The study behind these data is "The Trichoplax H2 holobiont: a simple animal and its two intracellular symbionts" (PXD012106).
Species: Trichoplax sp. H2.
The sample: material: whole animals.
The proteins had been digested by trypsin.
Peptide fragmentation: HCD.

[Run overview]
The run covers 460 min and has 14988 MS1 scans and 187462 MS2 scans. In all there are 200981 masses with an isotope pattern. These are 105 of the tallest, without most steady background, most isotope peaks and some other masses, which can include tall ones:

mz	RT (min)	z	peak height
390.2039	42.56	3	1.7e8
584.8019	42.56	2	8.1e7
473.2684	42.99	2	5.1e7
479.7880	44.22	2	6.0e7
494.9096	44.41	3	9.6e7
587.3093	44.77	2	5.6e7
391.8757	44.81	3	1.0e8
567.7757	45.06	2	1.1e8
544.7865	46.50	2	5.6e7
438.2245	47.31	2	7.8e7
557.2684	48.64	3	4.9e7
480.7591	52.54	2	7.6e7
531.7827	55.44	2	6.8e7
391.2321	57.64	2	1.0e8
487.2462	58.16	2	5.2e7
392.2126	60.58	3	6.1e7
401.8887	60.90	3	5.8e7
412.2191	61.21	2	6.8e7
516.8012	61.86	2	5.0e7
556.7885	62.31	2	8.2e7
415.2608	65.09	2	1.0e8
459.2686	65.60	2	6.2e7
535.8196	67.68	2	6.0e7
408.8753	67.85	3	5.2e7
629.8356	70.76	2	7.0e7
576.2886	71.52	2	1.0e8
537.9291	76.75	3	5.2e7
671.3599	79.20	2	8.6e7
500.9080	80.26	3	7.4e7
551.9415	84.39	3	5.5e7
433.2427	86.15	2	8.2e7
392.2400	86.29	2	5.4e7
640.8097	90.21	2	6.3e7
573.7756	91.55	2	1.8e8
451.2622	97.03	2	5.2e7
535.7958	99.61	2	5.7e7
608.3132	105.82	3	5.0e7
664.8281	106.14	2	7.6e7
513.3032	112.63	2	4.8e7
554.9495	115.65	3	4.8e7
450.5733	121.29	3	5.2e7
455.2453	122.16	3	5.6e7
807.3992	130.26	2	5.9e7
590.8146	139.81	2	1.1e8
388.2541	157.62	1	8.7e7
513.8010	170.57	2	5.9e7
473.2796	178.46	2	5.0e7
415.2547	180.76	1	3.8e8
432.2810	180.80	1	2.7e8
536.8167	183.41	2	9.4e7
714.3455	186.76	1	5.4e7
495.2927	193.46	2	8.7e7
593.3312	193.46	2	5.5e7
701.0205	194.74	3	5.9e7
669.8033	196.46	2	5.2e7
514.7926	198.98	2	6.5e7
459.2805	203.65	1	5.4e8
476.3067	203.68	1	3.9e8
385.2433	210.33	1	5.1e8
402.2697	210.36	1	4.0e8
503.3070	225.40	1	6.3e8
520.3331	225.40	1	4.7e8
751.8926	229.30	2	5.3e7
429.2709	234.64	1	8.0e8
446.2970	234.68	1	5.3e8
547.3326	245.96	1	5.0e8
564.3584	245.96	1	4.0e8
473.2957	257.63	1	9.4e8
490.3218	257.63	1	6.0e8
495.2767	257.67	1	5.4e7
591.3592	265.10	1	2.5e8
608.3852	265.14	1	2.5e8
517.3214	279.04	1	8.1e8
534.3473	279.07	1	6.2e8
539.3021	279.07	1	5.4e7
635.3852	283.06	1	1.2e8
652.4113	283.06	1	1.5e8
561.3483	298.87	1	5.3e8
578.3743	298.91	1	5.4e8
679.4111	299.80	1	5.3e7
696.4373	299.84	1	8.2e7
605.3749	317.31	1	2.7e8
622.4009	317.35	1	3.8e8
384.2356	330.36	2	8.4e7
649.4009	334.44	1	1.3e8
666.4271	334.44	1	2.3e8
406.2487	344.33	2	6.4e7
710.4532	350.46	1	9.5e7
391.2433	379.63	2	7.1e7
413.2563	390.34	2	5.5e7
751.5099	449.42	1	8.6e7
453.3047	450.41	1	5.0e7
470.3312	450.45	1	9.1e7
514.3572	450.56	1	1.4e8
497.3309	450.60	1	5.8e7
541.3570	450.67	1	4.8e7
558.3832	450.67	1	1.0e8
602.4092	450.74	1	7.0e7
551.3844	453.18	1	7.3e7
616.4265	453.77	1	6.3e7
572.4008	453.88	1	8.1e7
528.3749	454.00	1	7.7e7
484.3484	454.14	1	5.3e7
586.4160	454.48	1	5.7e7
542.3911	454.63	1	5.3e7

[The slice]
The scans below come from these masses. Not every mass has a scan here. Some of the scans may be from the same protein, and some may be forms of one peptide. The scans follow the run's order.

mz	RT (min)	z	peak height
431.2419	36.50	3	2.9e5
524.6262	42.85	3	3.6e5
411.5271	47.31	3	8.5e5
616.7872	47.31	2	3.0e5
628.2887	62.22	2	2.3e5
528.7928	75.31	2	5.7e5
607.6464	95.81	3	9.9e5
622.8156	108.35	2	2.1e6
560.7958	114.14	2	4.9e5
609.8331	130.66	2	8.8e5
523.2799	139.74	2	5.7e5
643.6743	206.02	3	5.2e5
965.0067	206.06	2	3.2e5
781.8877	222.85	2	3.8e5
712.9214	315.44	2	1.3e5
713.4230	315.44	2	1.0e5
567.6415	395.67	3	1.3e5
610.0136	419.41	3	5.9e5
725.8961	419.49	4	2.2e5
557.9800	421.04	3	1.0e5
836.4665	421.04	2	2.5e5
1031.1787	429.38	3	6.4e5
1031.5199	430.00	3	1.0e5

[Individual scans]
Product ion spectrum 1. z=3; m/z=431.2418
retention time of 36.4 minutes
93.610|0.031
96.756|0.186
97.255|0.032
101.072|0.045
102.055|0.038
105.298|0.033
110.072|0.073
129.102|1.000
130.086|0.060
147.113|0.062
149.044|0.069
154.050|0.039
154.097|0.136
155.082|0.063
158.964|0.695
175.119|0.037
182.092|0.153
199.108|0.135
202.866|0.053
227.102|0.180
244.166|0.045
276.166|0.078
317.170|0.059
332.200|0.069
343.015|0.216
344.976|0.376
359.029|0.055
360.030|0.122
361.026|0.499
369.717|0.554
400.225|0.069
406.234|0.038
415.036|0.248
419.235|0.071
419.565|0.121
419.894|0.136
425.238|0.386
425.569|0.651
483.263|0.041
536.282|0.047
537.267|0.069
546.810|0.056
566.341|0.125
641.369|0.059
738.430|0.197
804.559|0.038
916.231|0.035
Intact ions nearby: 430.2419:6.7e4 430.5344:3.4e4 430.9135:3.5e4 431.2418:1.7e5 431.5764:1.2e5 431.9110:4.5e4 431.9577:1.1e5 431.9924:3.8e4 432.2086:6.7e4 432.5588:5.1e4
Peptide: not identified

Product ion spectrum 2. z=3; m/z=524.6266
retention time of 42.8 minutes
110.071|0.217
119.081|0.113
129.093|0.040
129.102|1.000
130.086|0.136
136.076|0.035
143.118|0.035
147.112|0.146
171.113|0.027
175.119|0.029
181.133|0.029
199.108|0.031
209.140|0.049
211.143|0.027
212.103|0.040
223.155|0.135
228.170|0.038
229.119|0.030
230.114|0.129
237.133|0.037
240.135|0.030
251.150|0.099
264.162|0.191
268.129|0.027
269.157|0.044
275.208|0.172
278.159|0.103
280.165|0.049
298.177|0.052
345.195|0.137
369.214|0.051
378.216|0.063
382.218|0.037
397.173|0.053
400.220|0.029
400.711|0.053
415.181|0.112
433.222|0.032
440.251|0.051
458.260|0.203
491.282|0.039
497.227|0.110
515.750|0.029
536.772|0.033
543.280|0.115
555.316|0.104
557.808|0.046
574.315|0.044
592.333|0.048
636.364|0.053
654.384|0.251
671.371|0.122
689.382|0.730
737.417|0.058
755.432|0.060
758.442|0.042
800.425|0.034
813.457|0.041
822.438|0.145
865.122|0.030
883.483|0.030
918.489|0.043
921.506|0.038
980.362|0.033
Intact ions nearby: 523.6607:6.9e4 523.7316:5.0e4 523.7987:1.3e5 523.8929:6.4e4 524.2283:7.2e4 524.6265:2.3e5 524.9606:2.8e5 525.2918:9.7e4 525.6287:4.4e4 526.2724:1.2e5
Peptide: KVETPVTQPTSEKK
Estimated probability: 99%
Other candidates: nothing close
Explained peaks:
129.102  y1-H2O
130.086  y1-NH3
147.112  y1
171.113  TP-CO internal
199.108  TP internal
211.143  b2-NH3
212.103  TQ-H2O internal
228.170  b2
229.119  VE internal
230.114  TQ internal
269.157  b5-H2O++
275.208  y2
278.159  b5++
280.165  TPV-H2O internal
298.177  TPV internal
345.195  y6++
369.214  b7-H2O++
378.216  b7++
400.220  y7-H2O++
400.711  y7-NH3++
415.181  PTSE internal
440.251  b4-H2O
458.260  b4
491.282  y4
543.280  PTSEK internal
555.316  b5
557.808  y10++
574.315  y5-H2O
592.333  y5
636.364  b6-H2O
654.384  b6
671.371  y6-H2O
689.382  y6
737.417  b7-H2O
755.432  b7
800.425  y7-NH3
883.483  b8
918.489  y8

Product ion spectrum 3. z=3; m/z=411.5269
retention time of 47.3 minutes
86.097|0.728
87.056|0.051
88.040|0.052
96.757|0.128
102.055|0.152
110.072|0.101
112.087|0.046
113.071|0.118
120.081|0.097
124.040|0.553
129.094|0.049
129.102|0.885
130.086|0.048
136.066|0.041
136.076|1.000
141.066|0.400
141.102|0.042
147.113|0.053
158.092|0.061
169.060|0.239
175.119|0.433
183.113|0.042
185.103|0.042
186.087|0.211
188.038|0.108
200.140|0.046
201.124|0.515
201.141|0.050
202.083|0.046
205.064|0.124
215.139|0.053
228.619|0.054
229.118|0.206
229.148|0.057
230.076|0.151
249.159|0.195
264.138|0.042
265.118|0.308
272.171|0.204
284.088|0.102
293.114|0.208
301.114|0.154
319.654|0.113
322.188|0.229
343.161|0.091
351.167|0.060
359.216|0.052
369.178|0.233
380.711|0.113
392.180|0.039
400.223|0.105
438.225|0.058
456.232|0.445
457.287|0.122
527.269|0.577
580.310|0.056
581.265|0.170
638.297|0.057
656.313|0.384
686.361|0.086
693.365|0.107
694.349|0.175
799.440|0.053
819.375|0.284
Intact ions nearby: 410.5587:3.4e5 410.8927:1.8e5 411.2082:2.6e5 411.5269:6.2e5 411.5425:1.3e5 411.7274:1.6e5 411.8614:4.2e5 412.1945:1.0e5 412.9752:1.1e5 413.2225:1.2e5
Peptide: ANDLYEASGHR
Estimated probability: 99%
Other candidates: nothing close
Explained peaks:
86.097  immonium L/I
87.056  immonium N
88.040  immonium D
102.055  immonium E
110.072  immonium H
112.087  immonium R-NH3
136.076  immonium Y
158.092  a2
169.060  b2-NH3
175.119  y1
185.103  y3++
186.087  b2
201.124  DL-CO internal
202.083  ND-CO internal
228.619  y4++
229.118  DL internal
230.076  ND internal
264.138  y5++
265.118  YE-CO internal
284.088  b3-NH3
293.114  YE internal
301.114  b3
319.654  y6-H2O++
343.161  NDL internal
392.180  DLY internal
438.225  y4-H2O
456.232  y4
527.269  y5
581.265  y10++
638.297  y6-H2O
656.313  y6
819.375  y7

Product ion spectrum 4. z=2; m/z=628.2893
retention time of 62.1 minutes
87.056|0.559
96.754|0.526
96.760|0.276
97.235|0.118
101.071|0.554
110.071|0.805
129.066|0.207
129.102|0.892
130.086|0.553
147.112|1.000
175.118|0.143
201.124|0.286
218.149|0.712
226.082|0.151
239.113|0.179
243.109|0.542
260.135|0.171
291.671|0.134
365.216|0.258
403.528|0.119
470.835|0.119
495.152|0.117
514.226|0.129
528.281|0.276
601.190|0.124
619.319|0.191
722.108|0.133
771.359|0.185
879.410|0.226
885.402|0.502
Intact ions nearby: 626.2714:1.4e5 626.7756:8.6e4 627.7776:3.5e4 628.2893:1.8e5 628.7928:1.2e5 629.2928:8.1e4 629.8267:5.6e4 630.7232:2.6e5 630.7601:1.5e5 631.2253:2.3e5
Peptide: GANQNQDYFAK
Estimated probability: 99%
Other candidates: nothing close
Explained peaks:
87.056  immonium N
101.071  a2
129.066  b2
129.102  y1-H2O
130.086  y1-NH3
147.112  y1
201.124  y2-NH3
218.149  y2
226.082  b3-NH3
243.109  b3
365.216  y3
528.281  y4
771.359  y6
885.402  y7

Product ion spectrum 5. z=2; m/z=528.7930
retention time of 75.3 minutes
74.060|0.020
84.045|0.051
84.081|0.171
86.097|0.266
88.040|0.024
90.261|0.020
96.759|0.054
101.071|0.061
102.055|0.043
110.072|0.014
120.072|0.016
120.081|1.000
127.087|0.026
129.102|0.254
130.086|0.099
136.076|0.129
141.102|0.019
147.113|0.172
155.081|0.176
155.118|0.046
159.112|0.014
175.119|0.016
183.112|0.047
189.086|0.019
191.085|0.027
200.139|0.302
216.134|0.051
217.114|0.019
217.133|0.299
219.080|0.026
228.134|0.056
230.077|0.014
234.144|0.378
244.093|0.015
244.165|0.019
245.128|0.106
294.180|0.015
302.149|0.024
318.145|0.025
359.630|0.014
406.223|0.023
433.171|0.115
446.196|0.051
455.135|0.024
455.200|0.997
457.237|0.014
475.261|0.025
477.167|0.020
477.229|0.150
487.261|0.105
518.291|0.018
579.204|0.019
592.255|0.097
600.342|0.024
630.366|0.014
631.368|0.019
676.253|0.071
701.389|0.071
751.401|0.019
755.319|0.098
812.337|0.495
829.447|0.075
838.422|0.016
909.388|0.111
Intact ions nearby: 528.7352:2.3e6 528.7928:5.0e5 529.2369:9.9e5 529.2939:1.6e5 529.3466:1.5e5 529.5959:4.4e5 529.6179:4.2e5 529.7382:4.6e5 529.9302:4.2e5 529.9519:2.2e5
Peptide: NIQTLPNTR
Estimated probability: 90%
Other candidates: nothing close
Explained peaks:
74.060  immonium T
84.045  immonium Q-NH3
86.097  immonium L/I
101.071  immonium Q
175.119  y1
200.139  a2
228.134  b2
406.223  y7-H2O++
457.237  b4
487.261  y4
600.342  y5
701.389  y6
829.447  y7
Another precursor seems to contribute: FPGYDNESK/2 at m/z 528.74, with y1 147.113, y2 234.144, b2 245.128, b3 302.149, y4 477.229, y5 592.255, y6 755.319, y7 812.337, y8 909.388

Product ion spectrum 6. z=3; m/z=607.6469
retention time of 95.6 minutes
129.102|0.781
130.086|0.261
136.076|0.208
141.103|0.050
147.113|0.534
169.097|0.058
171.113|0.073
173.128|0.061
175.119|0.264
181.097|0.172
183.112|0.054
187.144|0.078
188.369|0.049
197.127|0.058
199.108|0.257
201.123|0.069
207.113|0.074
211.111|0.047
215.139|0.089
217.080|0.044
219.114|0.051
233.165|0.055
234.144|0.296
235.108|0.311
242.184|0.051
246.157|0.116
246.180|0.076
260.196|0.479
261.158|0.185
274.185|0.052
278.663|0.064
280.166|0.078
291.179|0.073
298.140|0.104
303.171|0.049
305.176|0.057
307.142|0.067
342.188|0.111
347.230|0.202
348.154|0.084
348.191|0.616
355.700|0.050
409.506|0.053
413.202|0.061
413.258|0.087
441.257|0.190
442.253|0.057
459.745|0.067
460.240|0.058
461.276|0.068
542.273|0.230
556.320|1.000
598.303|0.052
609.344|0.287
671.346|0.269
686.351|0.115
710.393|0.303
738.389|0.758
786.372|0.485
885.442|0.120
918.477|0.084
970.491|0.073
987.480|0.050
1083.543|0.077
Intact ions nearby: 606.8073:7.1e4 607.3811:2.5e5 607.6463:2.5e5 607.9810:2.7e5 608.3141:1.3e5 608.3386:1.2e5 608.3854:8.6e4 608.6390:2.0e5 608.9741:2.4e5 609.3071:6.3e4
Peptide: ANRVPAEPTVDDPNAVR
Estimated probability: 99%
Other candidates: nothing close
Explained peaks:
175.119  y1
274.185  y2
278.663  y5++
298.140  PAE internal
305.176  b6++
342.188  b3
413.202  PTVD internal
413.258  a4
441.257  b4
459.745  b9-H2O++
542.273  y10++
556.320  y5
609.344  b6
671.346  y6
710.393  a7
738.389  b7
786.372  y7
885.442  y8
918.477  b9-H2O
1083.543  y10

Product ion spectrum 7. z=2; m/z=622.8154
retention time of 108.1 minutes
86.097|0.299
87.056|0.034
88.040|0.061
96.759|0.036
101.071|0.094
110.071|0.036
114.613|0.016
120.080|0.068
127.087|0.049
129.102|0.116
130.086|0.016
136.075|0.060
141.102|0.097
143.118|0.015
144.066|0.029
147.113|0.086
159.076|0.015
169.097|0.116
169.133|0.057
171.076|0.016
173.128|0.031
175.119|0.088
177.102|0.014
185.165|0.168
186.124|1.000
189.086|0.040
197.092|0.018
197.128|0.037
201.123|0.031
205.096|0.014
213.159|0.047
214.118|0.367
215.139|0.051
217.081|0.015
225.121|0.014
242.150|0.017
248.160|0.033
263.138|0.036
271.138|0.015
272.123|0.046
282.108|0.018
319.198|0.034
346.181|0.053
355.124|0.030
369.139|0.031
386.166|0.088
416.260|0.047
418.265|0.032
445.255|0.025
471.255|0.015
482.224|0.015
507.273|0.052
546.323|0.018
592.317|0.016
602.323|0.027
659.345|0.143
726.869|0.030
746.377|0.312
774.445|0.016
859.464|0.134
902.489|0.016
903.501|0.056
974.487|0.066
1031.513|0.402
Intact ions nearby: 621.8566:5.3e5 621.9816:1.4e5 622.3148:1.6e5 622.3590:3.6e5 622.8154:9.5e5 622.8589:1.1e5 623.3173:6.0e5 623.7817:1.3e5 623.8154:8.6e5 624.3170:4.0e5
Peptide: unassigned

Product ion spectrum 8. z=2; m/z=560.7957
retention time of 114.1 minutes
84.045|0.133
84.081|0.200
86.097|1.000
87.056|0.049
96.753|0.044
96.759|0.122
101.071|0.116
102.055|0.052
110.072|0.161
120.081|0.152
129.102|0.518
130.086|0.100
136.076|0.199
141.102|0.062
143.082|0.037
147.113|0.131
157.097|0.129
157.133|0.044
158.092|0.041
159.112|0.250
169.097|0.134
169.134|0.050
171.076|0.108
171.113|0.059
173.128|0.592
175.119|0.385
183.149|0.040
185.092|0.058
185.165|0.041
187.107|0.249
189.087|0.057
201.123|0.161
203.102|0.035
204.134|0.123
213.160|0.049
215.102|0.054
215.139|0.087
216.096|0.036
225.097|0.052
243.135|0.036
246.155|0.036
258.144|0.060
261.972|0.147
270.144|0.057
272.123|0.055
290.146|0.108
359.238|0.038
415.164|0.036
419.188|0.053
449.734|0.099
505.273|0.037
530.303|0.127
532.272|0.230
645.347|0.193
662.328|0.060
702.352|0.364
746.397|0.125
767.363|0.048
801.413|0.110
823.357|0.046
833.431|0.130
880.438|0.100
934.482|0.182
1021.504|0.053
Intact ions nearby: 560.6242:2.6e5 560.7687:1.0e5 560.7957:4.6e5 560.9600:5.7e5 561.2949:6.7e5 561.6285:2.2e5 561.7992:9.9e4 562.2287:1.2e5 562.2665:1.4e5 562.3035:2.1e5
Peptide: VSTSTLLEDR
Estimated probability: 99%
Other candidates: nothing close
Explained peaks:
84.045  immonium E-H2O
86.097  immonium L/I
102.055  immonium E
158.092  y1-NH3
159.112  a2
169.097  b2-H2O
175.119  y1
187.107  b2
270.144  b3-H2O
290.146  y2
419.188  y3
532.272  y4
645.347  y5
746.397  y6
833.431  y7
934.482  y8
1021.504  y9
Another precursor seems to contribute: VDGVSHTAIVGDGNIAR/3 at m/z 560.96, with b2 215.102, y2 246.155, b3 272.123, y3 359.238, y5 530.303, y7 702.352, b8 767.363

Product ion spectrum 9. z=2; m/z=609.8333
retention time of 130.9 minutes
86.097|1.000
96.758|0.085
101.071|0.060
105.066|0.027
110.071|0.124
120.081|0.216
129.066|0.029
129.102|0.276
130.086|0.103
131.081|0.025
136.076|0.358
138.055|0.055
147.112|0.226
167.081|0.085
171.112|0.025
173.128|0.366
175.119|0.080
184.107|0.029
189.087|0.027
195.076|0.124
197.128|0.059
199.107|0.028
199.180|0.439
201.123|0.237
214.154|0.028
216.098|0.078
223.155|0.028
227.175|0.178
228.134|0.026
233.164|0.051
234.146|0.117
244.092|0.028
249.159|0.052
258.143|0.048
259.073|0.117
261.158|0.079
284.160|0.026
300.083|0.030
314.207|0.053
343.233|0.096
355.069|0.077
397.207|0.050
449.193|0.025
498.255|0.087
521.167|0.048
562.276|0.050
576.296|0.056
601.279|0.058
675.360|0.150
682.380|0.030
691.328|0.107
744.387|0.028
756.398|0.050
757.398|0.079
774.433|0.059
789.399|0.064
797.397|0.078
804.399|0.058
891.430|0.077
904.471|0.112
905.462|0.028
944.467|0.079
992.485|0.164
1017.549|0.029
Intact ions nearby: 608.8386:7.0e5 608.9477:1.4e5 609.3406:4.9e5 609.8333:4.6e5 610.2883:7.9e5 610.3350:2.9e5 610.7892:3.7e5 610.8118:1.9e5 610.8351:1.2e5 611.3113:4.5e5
Peptide: LLTSIDSDVQK
Estimated probability: 99%
Other candidates: nothing close
Explained peaks:
86.097  immonium L/I
101.071  immonium Q
129.102  y1-H2O
130.086  y1-NH3
147.112  y1
199.180  a2
227.175  b2
258.143  y2-NH3
576.296  y5
691.328  y6
804.399  y7
891.430  y8
992.485  y9
Another precursor seems to contribute: QM[Oxidation]FDAITYSK/2 at m/z 610.29, with y2 234.146, y3 397.207, y4 498.255, y7 797.397, y8 944.467

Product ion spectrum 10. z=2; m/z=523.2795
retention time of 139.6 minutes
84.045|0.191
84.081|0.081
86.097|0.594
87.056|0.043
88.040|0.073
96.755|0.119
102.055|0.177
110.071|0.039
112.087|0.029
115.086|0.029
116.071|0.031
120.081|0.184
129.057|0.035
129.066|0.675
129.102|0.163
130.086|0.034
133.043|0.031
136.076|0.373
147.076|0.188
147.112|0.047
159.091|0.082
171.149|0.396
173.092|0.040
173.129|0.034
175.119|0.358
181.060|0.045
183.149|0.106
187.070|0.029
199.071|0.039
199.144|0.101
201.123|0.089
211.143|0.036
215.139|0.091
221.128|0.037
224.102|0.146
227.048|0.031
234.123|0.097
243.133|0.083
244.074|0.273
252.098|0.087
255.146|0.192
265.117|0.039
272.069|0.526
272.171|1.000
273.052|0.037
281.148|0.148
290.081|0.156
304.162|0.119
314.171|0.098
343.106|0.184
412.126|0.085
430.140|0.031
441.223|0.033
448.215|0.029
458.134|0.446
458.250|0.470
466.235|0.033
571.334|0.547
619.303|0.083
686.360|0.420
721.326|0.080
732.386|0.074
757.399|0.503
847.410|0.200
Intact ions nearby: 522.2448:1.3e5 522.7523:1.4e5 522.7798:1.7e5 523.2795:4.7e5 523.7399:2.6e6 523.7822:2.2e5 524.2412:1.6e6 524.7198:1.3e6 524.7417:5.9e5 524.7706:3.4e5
Peptide: VVDLLSDER
Estimated probability: 99%
Other candidates: nothing close
Explained peaks:
84.045  immonium E-H2O
86.097  immonium L/I
88.040  immonium D
102.055  immonium E
112.087  immonium R-NH3
171.149  a2
175.119  y1
199.144  b2
304.162  y2
314.171  b3
619.303  y5
732.386  y6
847.410  y7

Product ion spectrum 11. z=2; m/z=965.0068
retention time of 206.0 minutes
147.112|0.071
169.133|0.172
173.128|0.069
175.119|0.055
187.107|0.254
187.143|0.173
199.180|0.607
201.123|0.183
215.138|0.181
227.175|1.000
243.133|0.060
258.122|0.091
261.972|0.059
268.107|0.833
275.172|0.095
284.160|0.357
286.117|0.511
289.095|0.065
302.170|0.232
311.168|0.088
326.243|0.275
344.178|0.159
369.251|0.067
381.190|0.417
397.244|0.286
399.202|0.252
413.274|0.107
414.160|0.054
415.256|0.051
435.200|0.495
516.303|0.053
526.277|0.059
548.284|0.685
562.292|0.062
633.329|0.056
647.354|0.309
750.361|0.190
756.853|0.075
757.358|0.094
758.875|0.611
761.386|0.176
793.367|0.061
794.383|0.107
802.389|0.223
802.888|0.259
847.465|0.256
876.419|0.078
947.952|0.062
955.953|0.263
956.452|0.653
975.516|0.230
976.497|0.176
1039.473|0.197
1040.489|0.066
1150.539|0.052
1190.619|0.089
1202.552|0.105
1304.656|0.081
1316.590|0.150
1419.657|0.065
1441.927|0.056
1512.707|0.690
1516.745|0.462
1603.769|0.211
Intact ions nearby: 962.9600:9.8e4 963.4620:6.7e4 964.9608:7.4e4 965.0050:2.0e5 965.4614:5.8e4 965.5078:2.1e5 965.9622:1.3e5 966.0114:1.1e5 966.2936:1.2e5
Peptide: LLVSPDNSQQSLVLC[Carbamidomethyl]QK
Estimated probability: 99%
Other candidates: nothing close
Explained peaks:
147.112  y1
173.128  SL-CO internal
187.107  VS internal
199.180  a2
201.123  SL internal
227.175  b2
275.172  y2
284.160  VSP internal
289.095  C[Carbamidomethyl]Q internal
326.243  b3
397.244  LVSP internal
413.274  b4
414.160  SPDN internal
435.200  y3
548.284  y4
647.354  y5
750.361  y13-NH3++
758.875  y13++
802.389  y14++
802.888  y14++ 13C
847.465  y7
975.516  y8
1190.619  y10
1304.656  y11
1516.745  y13
1603.769  y14

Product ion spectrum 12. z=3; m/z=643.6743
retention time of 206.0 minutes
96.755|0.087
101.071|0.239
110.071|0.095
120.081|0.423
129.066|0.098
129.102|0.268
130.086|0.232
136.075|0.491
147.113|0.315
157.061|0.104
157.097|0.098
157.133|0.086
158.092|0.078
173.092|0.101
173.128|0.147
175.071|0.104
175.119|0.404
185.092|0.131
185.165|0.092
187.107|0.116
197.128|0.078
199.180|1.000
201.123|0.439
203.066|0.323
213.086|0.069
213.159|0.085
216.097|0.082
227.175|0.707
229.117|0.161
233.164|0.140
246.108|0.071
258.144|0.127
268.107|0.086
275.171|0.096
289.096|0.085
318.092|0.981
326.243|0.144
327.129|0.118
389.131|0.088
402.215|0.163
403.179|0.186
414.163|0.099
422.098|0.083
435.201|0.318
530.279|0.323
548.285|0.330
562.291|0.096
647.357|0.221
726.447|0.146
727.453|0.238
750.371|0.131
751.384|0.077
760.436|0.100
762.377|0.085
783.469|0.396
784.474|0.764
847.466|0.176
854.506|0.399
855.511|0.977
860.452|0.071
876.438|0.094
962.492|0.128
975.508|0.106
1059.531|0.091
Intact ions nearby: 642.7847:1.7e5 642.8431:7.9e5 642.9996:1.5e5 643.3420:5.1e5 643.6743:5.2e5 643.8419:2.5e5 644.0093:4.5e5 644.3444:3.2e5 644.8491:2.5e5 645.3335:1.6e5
The same neutral mass as scan 11, at another charge and at about the same time. Recurring here: scan 11's b2, b3, y1, y2, y3, y4, y5 and y7.
Peptide: LLVSPDNSQQSLVLC[Carbamidomethyl]QK
Estimated probability: 99%
Other candidates: nothing close
Explained peaks:
101.071  immonium Q
129.102  y1-H2O
130.086  y1-NH3
147.113  y1
199.180  a2
227.175  b2
258.144  y2-NH3
275.171  y2
326.243  b3
327.129  PDN internal
414.163  SPDN internal
435.201  y3
548.285  y4
647.357  y5
760.436  y6
847.466  y7
Another precursor seems to contribute: SDDIAGPIEIVR/2 at m/z 642.84, with y1 175.119, b2 203.066, b3 318.092, y6 726.447, y7 783.469, y8 854.506

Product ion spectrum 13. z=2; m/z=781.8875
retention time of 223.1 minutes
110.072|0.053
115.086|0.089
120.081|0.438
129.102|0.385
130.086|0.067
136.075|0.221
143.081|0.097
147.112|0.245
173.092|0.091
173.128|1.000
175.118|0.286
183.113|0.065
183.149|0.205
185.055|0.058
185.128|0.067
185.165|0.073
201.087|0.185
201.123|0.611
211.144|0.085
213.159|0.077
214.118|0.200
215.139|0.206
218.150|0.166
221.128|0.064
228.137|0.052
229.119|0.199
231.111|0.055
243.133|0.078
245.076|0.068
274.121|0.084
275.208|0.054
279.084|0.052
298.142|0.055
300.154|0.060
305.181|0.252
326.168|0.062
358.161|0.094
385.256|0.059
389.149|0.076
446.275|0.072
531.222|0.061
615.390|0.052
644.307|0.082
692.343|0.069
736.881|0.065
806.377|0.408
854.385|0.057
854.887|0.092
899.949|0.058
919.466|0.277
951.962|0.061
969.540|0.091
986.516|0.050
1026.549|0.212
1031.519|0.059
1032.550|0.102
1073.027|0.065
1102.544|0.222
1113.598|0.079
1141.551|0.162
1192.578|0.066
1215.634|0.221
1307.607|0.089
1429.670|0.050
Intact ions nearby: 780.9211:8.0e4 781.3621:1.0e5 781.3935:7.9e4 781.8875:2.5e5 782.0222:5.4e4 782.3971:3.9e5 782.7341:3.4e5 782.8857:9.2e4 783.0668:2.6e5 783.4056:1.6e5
Peptide: AALDC[Carbamidomethyl]LLNC[Carbamidomethyl]NLSAK
Estimated probability: 99%
Other candidates: nothing close
Explained peaks:
115.086  a2
129.102  y1-H2O
130.086  y1-NH3
143.081  b2
147.112  y1
201.123  y2-NH3
218.150  y2
300.154  ALD internal
305.181  y3
389.149  LDC[Carbamidomethyl] internal
531.222  b5
644.307  b6
692.343  y6
806.377  y7
919.466  y8
1032.550  y9
1192.578  y10
1307.607  y11

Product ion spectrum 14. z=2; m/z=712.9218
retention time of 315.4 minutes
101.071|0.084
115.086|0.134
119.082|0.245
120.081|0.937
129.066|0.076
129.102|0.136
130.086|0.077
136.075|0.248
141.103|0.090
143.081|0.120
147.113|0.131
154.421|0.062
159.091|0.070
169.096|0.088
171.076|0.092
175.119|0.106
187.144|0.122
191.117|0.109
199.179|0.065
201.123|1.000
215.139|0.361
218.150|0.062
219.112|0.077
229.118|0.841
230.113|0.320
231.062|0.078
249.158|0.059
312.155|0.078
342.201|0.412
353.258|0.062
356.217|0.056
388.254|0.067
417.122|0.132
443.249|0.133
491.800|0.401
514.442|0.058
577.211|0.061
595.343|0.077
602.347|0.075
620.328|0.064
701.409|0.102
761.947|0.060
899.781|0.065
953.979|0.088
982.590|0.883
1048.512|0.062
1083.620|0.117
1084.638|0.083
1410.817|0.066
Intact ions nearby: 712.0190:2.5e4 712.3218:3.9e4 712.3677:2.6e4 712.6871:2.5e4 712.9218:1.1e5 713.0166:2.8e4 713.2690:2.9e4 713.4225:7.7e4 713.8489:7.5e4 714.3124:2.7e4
Peptide: DILTPALVVDLQK
Estimated probability: 99%
Other candidates: nothing close
Explained peaks:
101.071  immonium Q
129.102  y1-H2O
130.086  y1-NH3
141.103  PA-CO internal
147.113  y1
169.096  PA internal
187.144  LT-CO internal
201.123  a2
215.139  LT internal
229.118  b2
342.201  b3
388.254  y3
443.249  b4
491.800  y9++
595.343  PALVVD internal
602.347  y5
701.409  y6
982.590  y9

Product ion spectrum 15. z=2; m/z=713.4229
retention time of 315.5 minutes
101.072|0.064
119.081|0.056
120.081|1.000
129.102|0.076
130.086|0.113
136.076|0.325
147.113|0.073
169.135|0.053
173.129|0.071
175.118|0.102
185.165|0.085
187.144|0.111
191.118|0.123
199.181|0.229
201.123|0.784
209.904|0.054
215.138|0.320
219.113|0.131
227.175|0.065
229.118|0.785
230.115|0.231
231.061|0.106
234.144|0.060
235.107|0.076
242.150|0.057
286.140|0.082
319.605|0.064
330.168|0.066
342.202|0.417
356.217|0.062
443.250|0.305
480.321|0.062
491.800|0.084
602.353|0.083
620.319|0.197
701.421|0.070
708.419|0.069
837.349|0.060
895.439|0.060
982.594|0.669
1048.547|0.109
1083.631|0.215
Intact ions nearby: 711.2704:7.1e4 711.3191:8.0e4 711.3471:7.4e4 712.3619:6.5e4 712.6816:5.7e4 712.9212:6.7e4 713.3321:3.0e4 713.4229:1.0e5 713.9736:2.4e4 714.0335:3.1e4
Peptide: DILTPALVVDLQK with an M+1 precursor
Estimated probability: 99%
Other candidates: nothing close
Explained peaks:
101.072  immonium Q
129.102  y1-H2O
130.086  y1-NH3
147.113  y1
187.144  LT-CO internal
199.181  IL-CO internal
201.123  a2
215.138  LT internal
227.175  IL internal
229.118  b2
242.150  LQ internal
342.202  b3
443.250  b4
480.321  PALVV internal
491.800  y9++
602.353  y5
701.421  y6
982.594  y9
1083.631  y10

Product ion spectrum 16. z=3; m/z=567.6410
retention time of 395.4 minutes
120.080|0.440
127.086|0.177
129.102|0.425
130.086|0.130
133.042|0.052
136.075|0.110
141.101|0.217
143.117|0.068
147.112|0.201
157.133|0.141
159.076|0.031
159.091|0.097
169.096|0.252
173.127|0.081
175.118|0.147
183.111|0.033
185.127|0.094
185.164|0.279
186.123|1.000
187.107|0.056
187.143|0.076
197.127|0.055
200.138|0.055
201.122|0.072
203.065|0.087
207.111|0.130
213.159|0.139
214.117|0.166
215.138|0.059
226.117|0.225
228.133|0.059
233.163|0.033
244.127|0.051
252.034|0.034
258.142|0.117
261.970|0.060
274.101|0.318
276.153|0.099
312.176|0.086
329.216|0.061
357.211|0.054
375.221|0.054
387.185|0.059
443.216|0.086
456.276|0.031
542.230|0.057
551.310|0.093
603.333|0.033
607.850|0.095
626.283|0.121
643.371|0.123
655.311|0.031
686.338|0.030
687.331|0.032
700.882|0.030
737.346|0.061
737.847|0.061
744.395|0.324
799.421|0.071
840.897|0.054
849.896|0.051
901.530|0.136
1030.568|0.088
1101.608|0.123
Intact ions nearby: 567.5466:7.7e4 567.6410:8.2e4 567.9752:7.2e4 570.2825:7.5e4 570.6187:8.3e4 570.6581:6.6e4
Peptide: NVSDALAEGLKEVVEK
Estimated probability: 99%
Other candidates: nothing close
Explained peaks:
129.102  y1-H2O
130.086  y1-NH3
147.112  y1
186.123  a2
214.117  b2
258.142  y2-H2O
274.101  SDA internal
276.153  y2
357.211  y3-H2O
375.221  y3
387.185  SDAL internal
456.276  y4-H2O
551.310  y10++
603.333  y5
607.850  y11++
643.371  y12++
700.882  y13++
744.395  y14++
901.530  y8
1030.568  y9
1101.608  y10

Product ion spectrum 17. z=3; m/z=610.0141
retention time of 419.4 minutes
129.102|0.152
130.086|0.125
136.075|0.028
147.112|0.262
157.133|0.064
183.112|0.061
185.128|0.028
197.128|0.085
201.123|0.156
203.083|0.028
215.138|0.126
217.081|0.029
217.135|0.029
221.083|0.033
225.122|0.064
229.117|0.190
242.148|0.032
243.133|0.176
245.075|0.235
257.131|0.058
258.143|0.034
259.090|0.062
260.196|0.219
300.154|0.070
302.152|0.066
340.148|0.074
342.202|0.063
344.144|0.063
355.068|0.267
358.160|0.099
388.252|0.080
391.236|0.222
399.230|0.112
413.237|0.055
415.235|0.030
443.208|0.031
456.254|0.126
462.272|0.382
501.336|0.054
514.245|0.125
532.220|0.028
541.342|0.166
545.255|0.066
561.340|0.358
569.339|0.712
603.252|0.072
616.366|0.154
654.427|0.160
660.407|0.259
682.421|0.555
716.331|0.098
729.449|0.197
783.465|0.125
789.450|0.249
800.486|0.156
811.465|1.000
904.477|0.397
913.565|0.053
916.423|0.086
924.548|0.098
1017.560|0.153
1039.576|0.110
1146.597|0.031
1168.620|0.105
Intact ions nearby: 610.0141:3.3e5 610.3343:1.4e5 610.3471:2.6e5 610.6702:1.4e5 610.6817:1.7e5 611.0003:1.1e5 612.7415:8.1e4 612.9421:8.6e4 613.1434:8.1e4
Peptide: RIEGLLELDEVVAMLK
Estimated probability: 99%
Other candidates: nothing close
Explained peaks:
129.102  y1-H2O
130.086  y1-NH3
147.112  y1
201.123  LD-CO internal
203.083  AM internal
215.138  IE-CO internal
217.081  DE-CO internal
225.122  IE-H2O internal
229.117  LD internal
243.133  IE internal
245.075  DE internal
260.196  y2
300.154  IEG internal
302.152  VAM internal
340.148  ELD-H2O internal
344.144  DEV internal
358.160  ELD internal
391.236  y3
399.230  b3
413.237  IEGL internal
415.235  VAML internal
456.254  b4
462.272  y4
541.342  a5
561.340  y5
569.339  b5
654.427  a6
660.407  y6
682.421  b6
783.465  a7
789.450  y7
811.465  b7
904.477  y8
924.548  b8
1017.560  y9
1039.576  b9
1146.597  y10
1168.620  b10
Another precursor seems to contribute: SSQELIEELALDILQK/3 at m/z 610.34, with y3 388.252, y4 501.336, b5 545.255, y5 616.366, y6 729.449, y7 800.486, y8 913.565, b8 916.423

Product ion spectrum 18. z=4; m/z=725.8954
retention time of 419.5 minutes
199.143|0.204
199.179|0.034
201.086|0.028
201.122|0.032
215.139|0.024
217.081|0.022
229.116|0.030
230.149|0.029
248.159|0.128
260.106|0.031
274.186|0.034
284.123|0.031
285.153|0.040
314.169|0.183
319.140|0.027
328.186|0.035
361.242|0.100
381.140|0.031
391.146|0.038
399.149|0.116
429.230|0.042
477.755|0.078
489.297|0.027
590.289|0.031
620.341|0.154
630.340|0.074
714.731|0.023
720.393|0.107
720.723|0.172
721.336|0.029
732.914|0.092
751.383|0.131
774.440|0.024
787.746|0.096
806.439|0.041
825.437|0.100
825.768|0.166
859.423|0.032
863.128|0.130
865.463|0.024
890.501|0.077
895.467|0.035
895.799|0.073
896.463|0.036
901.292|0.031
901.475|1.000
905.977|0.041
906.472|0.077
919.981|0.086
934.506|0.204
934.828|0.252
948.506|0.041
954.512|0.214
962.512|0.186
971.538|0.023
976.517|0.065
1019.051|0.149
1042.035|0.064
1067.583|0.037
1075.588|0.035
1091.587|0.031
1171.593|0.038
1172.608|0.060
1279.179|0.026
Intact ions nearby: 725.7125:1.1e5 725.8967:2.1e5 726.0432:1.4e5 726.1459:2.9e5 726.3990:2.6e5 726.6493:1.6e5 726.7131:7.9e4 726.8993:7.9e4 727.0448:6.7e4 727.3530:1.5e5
Peptide: VVDLLSDEREVVRNEGLLLMMQLTK
Estimated probability: 99%
Other candidates: nothing close
Explained peaks:
199.143  b2
201.122  LS internal
215.139  LT internal
229.116  DL internal
230.149  y2-H2O
248.159  y2
260.106  MQ internal
314.169  b3
328.186  VDL internal
361.242  y3
391.146  MMQ internal
429.230  DLLS internal
489.297  y4
620.341  y5
630.340  y11-NH3++
720.393  y18+++
720.723  y18+++ 13C
751.383  y6
787.746  y20+++
825.437  y21+++
825.768  y21+++ 13C
863.128  y22+++
901.475  y23+++
905.977  b16++
906.472  b16++ 13C
934.506  y24+++
962.512  b17++
1019.051  b18++
1075.588  b19++
1172.608  y20-NH3++

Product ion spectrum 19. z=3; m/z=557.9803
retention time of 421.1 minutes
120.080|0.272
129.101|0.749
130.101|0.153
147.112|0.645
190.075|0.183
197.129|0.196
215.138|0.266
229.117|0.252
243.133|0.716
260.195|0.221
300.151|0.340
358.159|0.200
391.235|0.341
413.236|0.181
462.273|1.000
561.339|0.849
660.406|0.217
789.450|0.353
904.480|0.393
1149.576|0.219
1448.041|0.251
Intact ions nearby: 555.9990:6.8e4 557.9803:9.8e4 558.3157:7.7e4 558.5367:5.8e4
Against scan 17, this peptide measures about 156.10 Da lighter. Recurring here: that scan's y1, y2, y3, y4, y5, y6, y7 and y8. Shifted by that mass: scan 17's b3 to 243.133 (b2 here), b4 to 300.151 (b3 here), b5 to 413.236 (b4 here).
Peptide: IEGLLELDEVVAMLK
Estimated probability: 99%
Other candidates: nothing close
Explained peaks:
129.101  y1-H2O
147.112  y1
215.138  a2
229.117  LD internal
243.133  b2
260.195  y2
300.151  b3
358.159  ELD internal
391.235  y3
413.236  b4
462.273  y4
561.339  y5
660.406  y6
789.450  y7
904.480  y8

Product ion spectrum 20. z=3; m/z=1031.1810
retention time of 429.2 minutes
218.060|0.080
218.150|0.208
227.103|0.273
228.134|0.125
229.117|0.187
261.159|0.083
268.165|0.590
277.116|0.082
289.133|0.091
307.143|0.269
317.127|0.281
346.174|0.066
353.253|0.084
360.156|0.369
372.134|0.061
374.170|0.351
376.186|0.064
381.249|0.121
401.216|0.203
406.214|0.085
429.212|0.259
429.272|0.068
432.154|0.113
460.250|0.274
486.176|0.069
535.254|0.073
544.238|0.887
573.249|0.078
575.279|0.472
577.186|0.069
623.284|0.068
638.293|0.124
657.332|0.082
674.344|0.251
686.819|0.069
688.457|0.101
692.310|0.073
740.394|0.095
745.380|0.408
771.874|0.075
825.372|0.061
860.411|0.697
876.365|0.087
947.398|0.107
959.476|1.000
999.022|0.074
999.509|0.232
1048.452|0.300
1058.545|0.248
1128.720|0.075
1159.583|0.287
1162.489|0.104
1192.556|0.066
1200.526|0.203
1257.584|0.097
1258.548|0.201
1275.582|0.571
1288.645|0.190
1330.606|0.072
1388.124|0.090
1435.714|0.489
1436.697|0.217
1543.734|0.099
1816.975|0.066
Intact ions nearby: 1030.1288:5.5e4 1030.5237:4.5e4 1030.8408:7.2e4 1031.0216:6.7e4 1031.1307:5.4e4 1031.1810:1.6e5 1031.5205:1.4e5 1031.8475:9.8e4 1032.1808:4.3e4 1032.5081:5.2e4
Peptide: LNPNC[Carbamidomethyl]NYATNLPVAIFETVVDAVDNQAK with an M+1 precursor
Estimated probability: 99%
Other candidates: nothing close
Explained peaks:
218.150  y2
228.134  b2
261.159  IF internal
268.165  PVA internal
277.116  FE internal
372.134  PNC[Carbamidomethyl] internal
381.249  LPVA internal
460.250  y4
486.176  NPNC[Carbamidomethyl] internal
575.279  y5
674.344  y6
745.380  y7
860.411  y8
876.365  b7
947.398  b8
959.476  y9
1048.452  b9
1058.545  y10
1159.583  y11
1162.489  b10
1257.584  b11-H2O
1258.548  b11-NH3
1275.582  b11
1288.645  y12
1435.714  y13

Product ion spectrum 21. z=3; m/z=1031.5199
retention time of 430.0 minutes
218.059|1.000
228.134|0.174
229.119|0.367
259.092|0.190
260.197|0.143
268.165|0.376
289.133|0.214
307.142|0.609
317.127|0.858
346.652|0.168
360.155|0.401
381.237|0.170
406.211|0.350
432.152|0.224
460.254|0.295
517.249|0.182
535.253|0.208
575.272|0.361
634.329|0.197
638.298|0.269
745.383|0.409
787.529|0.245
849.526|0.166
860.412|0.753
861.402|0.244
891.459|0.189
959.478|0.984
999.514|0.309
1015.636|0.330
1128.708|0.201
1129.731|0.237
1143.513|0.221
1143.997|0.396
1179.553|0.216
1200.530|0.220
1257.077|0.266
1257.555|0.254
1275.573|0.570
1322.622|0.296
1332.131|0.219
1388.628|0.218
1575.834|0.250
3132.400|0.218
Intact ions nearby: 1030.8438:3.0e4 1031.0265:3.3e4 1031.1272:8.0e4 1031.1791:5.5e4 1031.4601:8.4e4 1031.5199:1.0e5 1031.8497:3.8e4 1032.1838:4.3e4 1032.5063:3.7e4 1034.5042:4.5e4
Peptide: LNPNC[Carbamidomethyl]NYATNLPVAIFETVVDAVDNQAK with an M+2 precursor
Estimated probability: 90%
Other candidates: nothing close
Explained peaks:
228.134  b2
268.165  PVA internal
460.254  y4
575.272  y5
745.383  y7
860.412  y8
959.478  y9
1257.555  b11-H2O
1275.573  b11

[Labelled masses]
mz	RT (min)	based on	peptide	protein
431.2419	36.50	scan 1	unlabelled	-
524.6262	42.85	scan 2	KVETPVTQPTSEKK	EDR1/CTR1/ARMC3-like peptidase-like domain-containing protein (B3RZC4)
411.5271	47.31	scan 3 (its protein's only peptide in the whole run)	ANDLYEASGHR	COP9 signalosome complex subunit 6 (B3RUB6) (rests on one peptide)
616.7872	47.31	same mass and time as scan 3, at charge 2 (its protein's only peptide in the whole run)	ANDLYEASGHR	COP9 signalosome complex subunit 6 (B3RUB6) (rests on one peptide)
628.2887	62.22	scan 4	GANQNQDYFAK	Vesicle tethering protein Uso1/P115-like head domain-containing protein (B3RTW8)
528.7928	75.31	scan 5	NIQTLPNTR	EDR1/CTR1/ARMC3-like peptidase-like domain-containing protein (B3RZC4)
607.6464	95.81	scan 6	ANRVPAEPTVDDPNAVR	UBX domain-containing protein (B3S466)
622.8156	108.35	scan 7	unlabelled	-
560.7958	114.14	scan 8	VSTSTLLEDR	Vesicle tethering protein Uso1/P115-like head domain-containing protein (B3RTW8)
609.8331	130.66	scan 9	LLTSIDSDVQK	EDR1/CTR1/ARMC3-like peptidase-like domain-containing protein (B3RZC4)
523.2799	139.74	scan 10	VVDLLSDER	Vesicle tethering protein Uso1/P115-like head domain-containing protein (B3RTW8)
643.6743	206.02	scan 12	LLVSPDNSQQSLVLC[Carbamidomethyl]QK	Vesicle tethering protein Uso1/P115-like head domain-containing protein (B3RTW8)
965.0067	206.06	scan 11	LLVSPDNSQQSLVLC[Carbamidomethyl]QK	Vesicle tethering protein Uso1/P115-like head domain-containing protein (B3RTW8)
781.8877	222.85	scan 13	AALDC[Carbamidomethyl]LLNC[Carbamidomethyl]NLSAK	EDR1/CTR1/ARMC3-like peptidase-like domain-containing protein (B3RZC4)
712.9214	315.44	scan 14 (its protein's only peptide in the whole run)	DILTPALVVDLQK	D-serine dehydratase-like domain-containing protein (B3RXS7) (rests on one peptide)
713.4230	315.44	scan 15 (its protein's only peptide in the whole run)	DILTPALVVDLQK with an M+1 precursor	D-serine dehydratase-like domain-containing protein (B3RXS7) (rests on one peptide)
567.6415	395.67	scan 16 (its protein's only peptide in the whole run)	NVSDALAEGLKEVVEK	DPY30 domain-containing protein 1 (B3S7H7) (rests on one peptide)
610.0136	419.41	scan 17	RIEGLLELDEVVAMLK	UBX domain-containing protein (B3S466)
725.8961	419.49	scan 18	VVDLLSDEREVVRNEGLLLMMQLTK	Vesicle tethering protein Uso1/P115-like head domain-containing protein (B3RTW8)
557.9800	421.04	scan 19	IEGLLELDEVVAMLK	UBX domain-containing protein (B3S466)
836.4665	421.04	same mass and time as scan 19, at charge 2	IEGLLELDEVVAMLK	UBX domain-containing protein (B3S466)
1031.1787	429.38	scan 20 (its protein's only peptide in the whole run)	LNPNC[Carbamidomethyl]NYATNLPVAIFETVVDAVDNQAK with an M+1 precursor	COP9 signalosome complex subunit 6 (B3RUB6) (rests on one peptide)
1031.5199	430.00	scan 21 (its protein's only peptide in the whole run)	LNPNC[Carbamidomethyl]NYATNLPVAIFETVVDAVDNQAK with an M+2 precursor	COP9 signalosome complex subunit 6 (B3RUB6) (rests on one peptide)

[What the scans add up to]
- Scans 2, 5, 9 and 13: 4 peptides of EDR1/CTR1/ARMC3-like peptidase-like domain-containing protein (TRIADDRAFT_57401, B3RZC4, Trichoplax adhaerens). These scans cover residues 159-169, 514-527, 584-597 and 663-671 of its 800 residues.
- Scans 3, 20 and 21: 2 peptides of COP9 signalosome complex subunit 6 (TRIADDRAFT_24388, B3RUB6, Trichoplax adhaerens). These scans cover residues 140-167 and 296-306 of its 312 residues.
- Scans 4, 8, 10, 11, 12 and 18: 5 peptides of Vesicle tethering protein Uso1/P115-like head domain-containing protein (TRIADDRAFT_24021, B3RTW8, Trichoplax adhaerens). These scans cover residues 8-17, 152-176, 270-286 and 324-334 of its 606 residues.
- Scans 6, 17 and 19: 3 peptides of UBX domain-containing protein (TRIADDRAFT_58970, B3S466, Trichoplax adhaerens). These scans cover residues 169-184 and 268-284 of its 364 residues.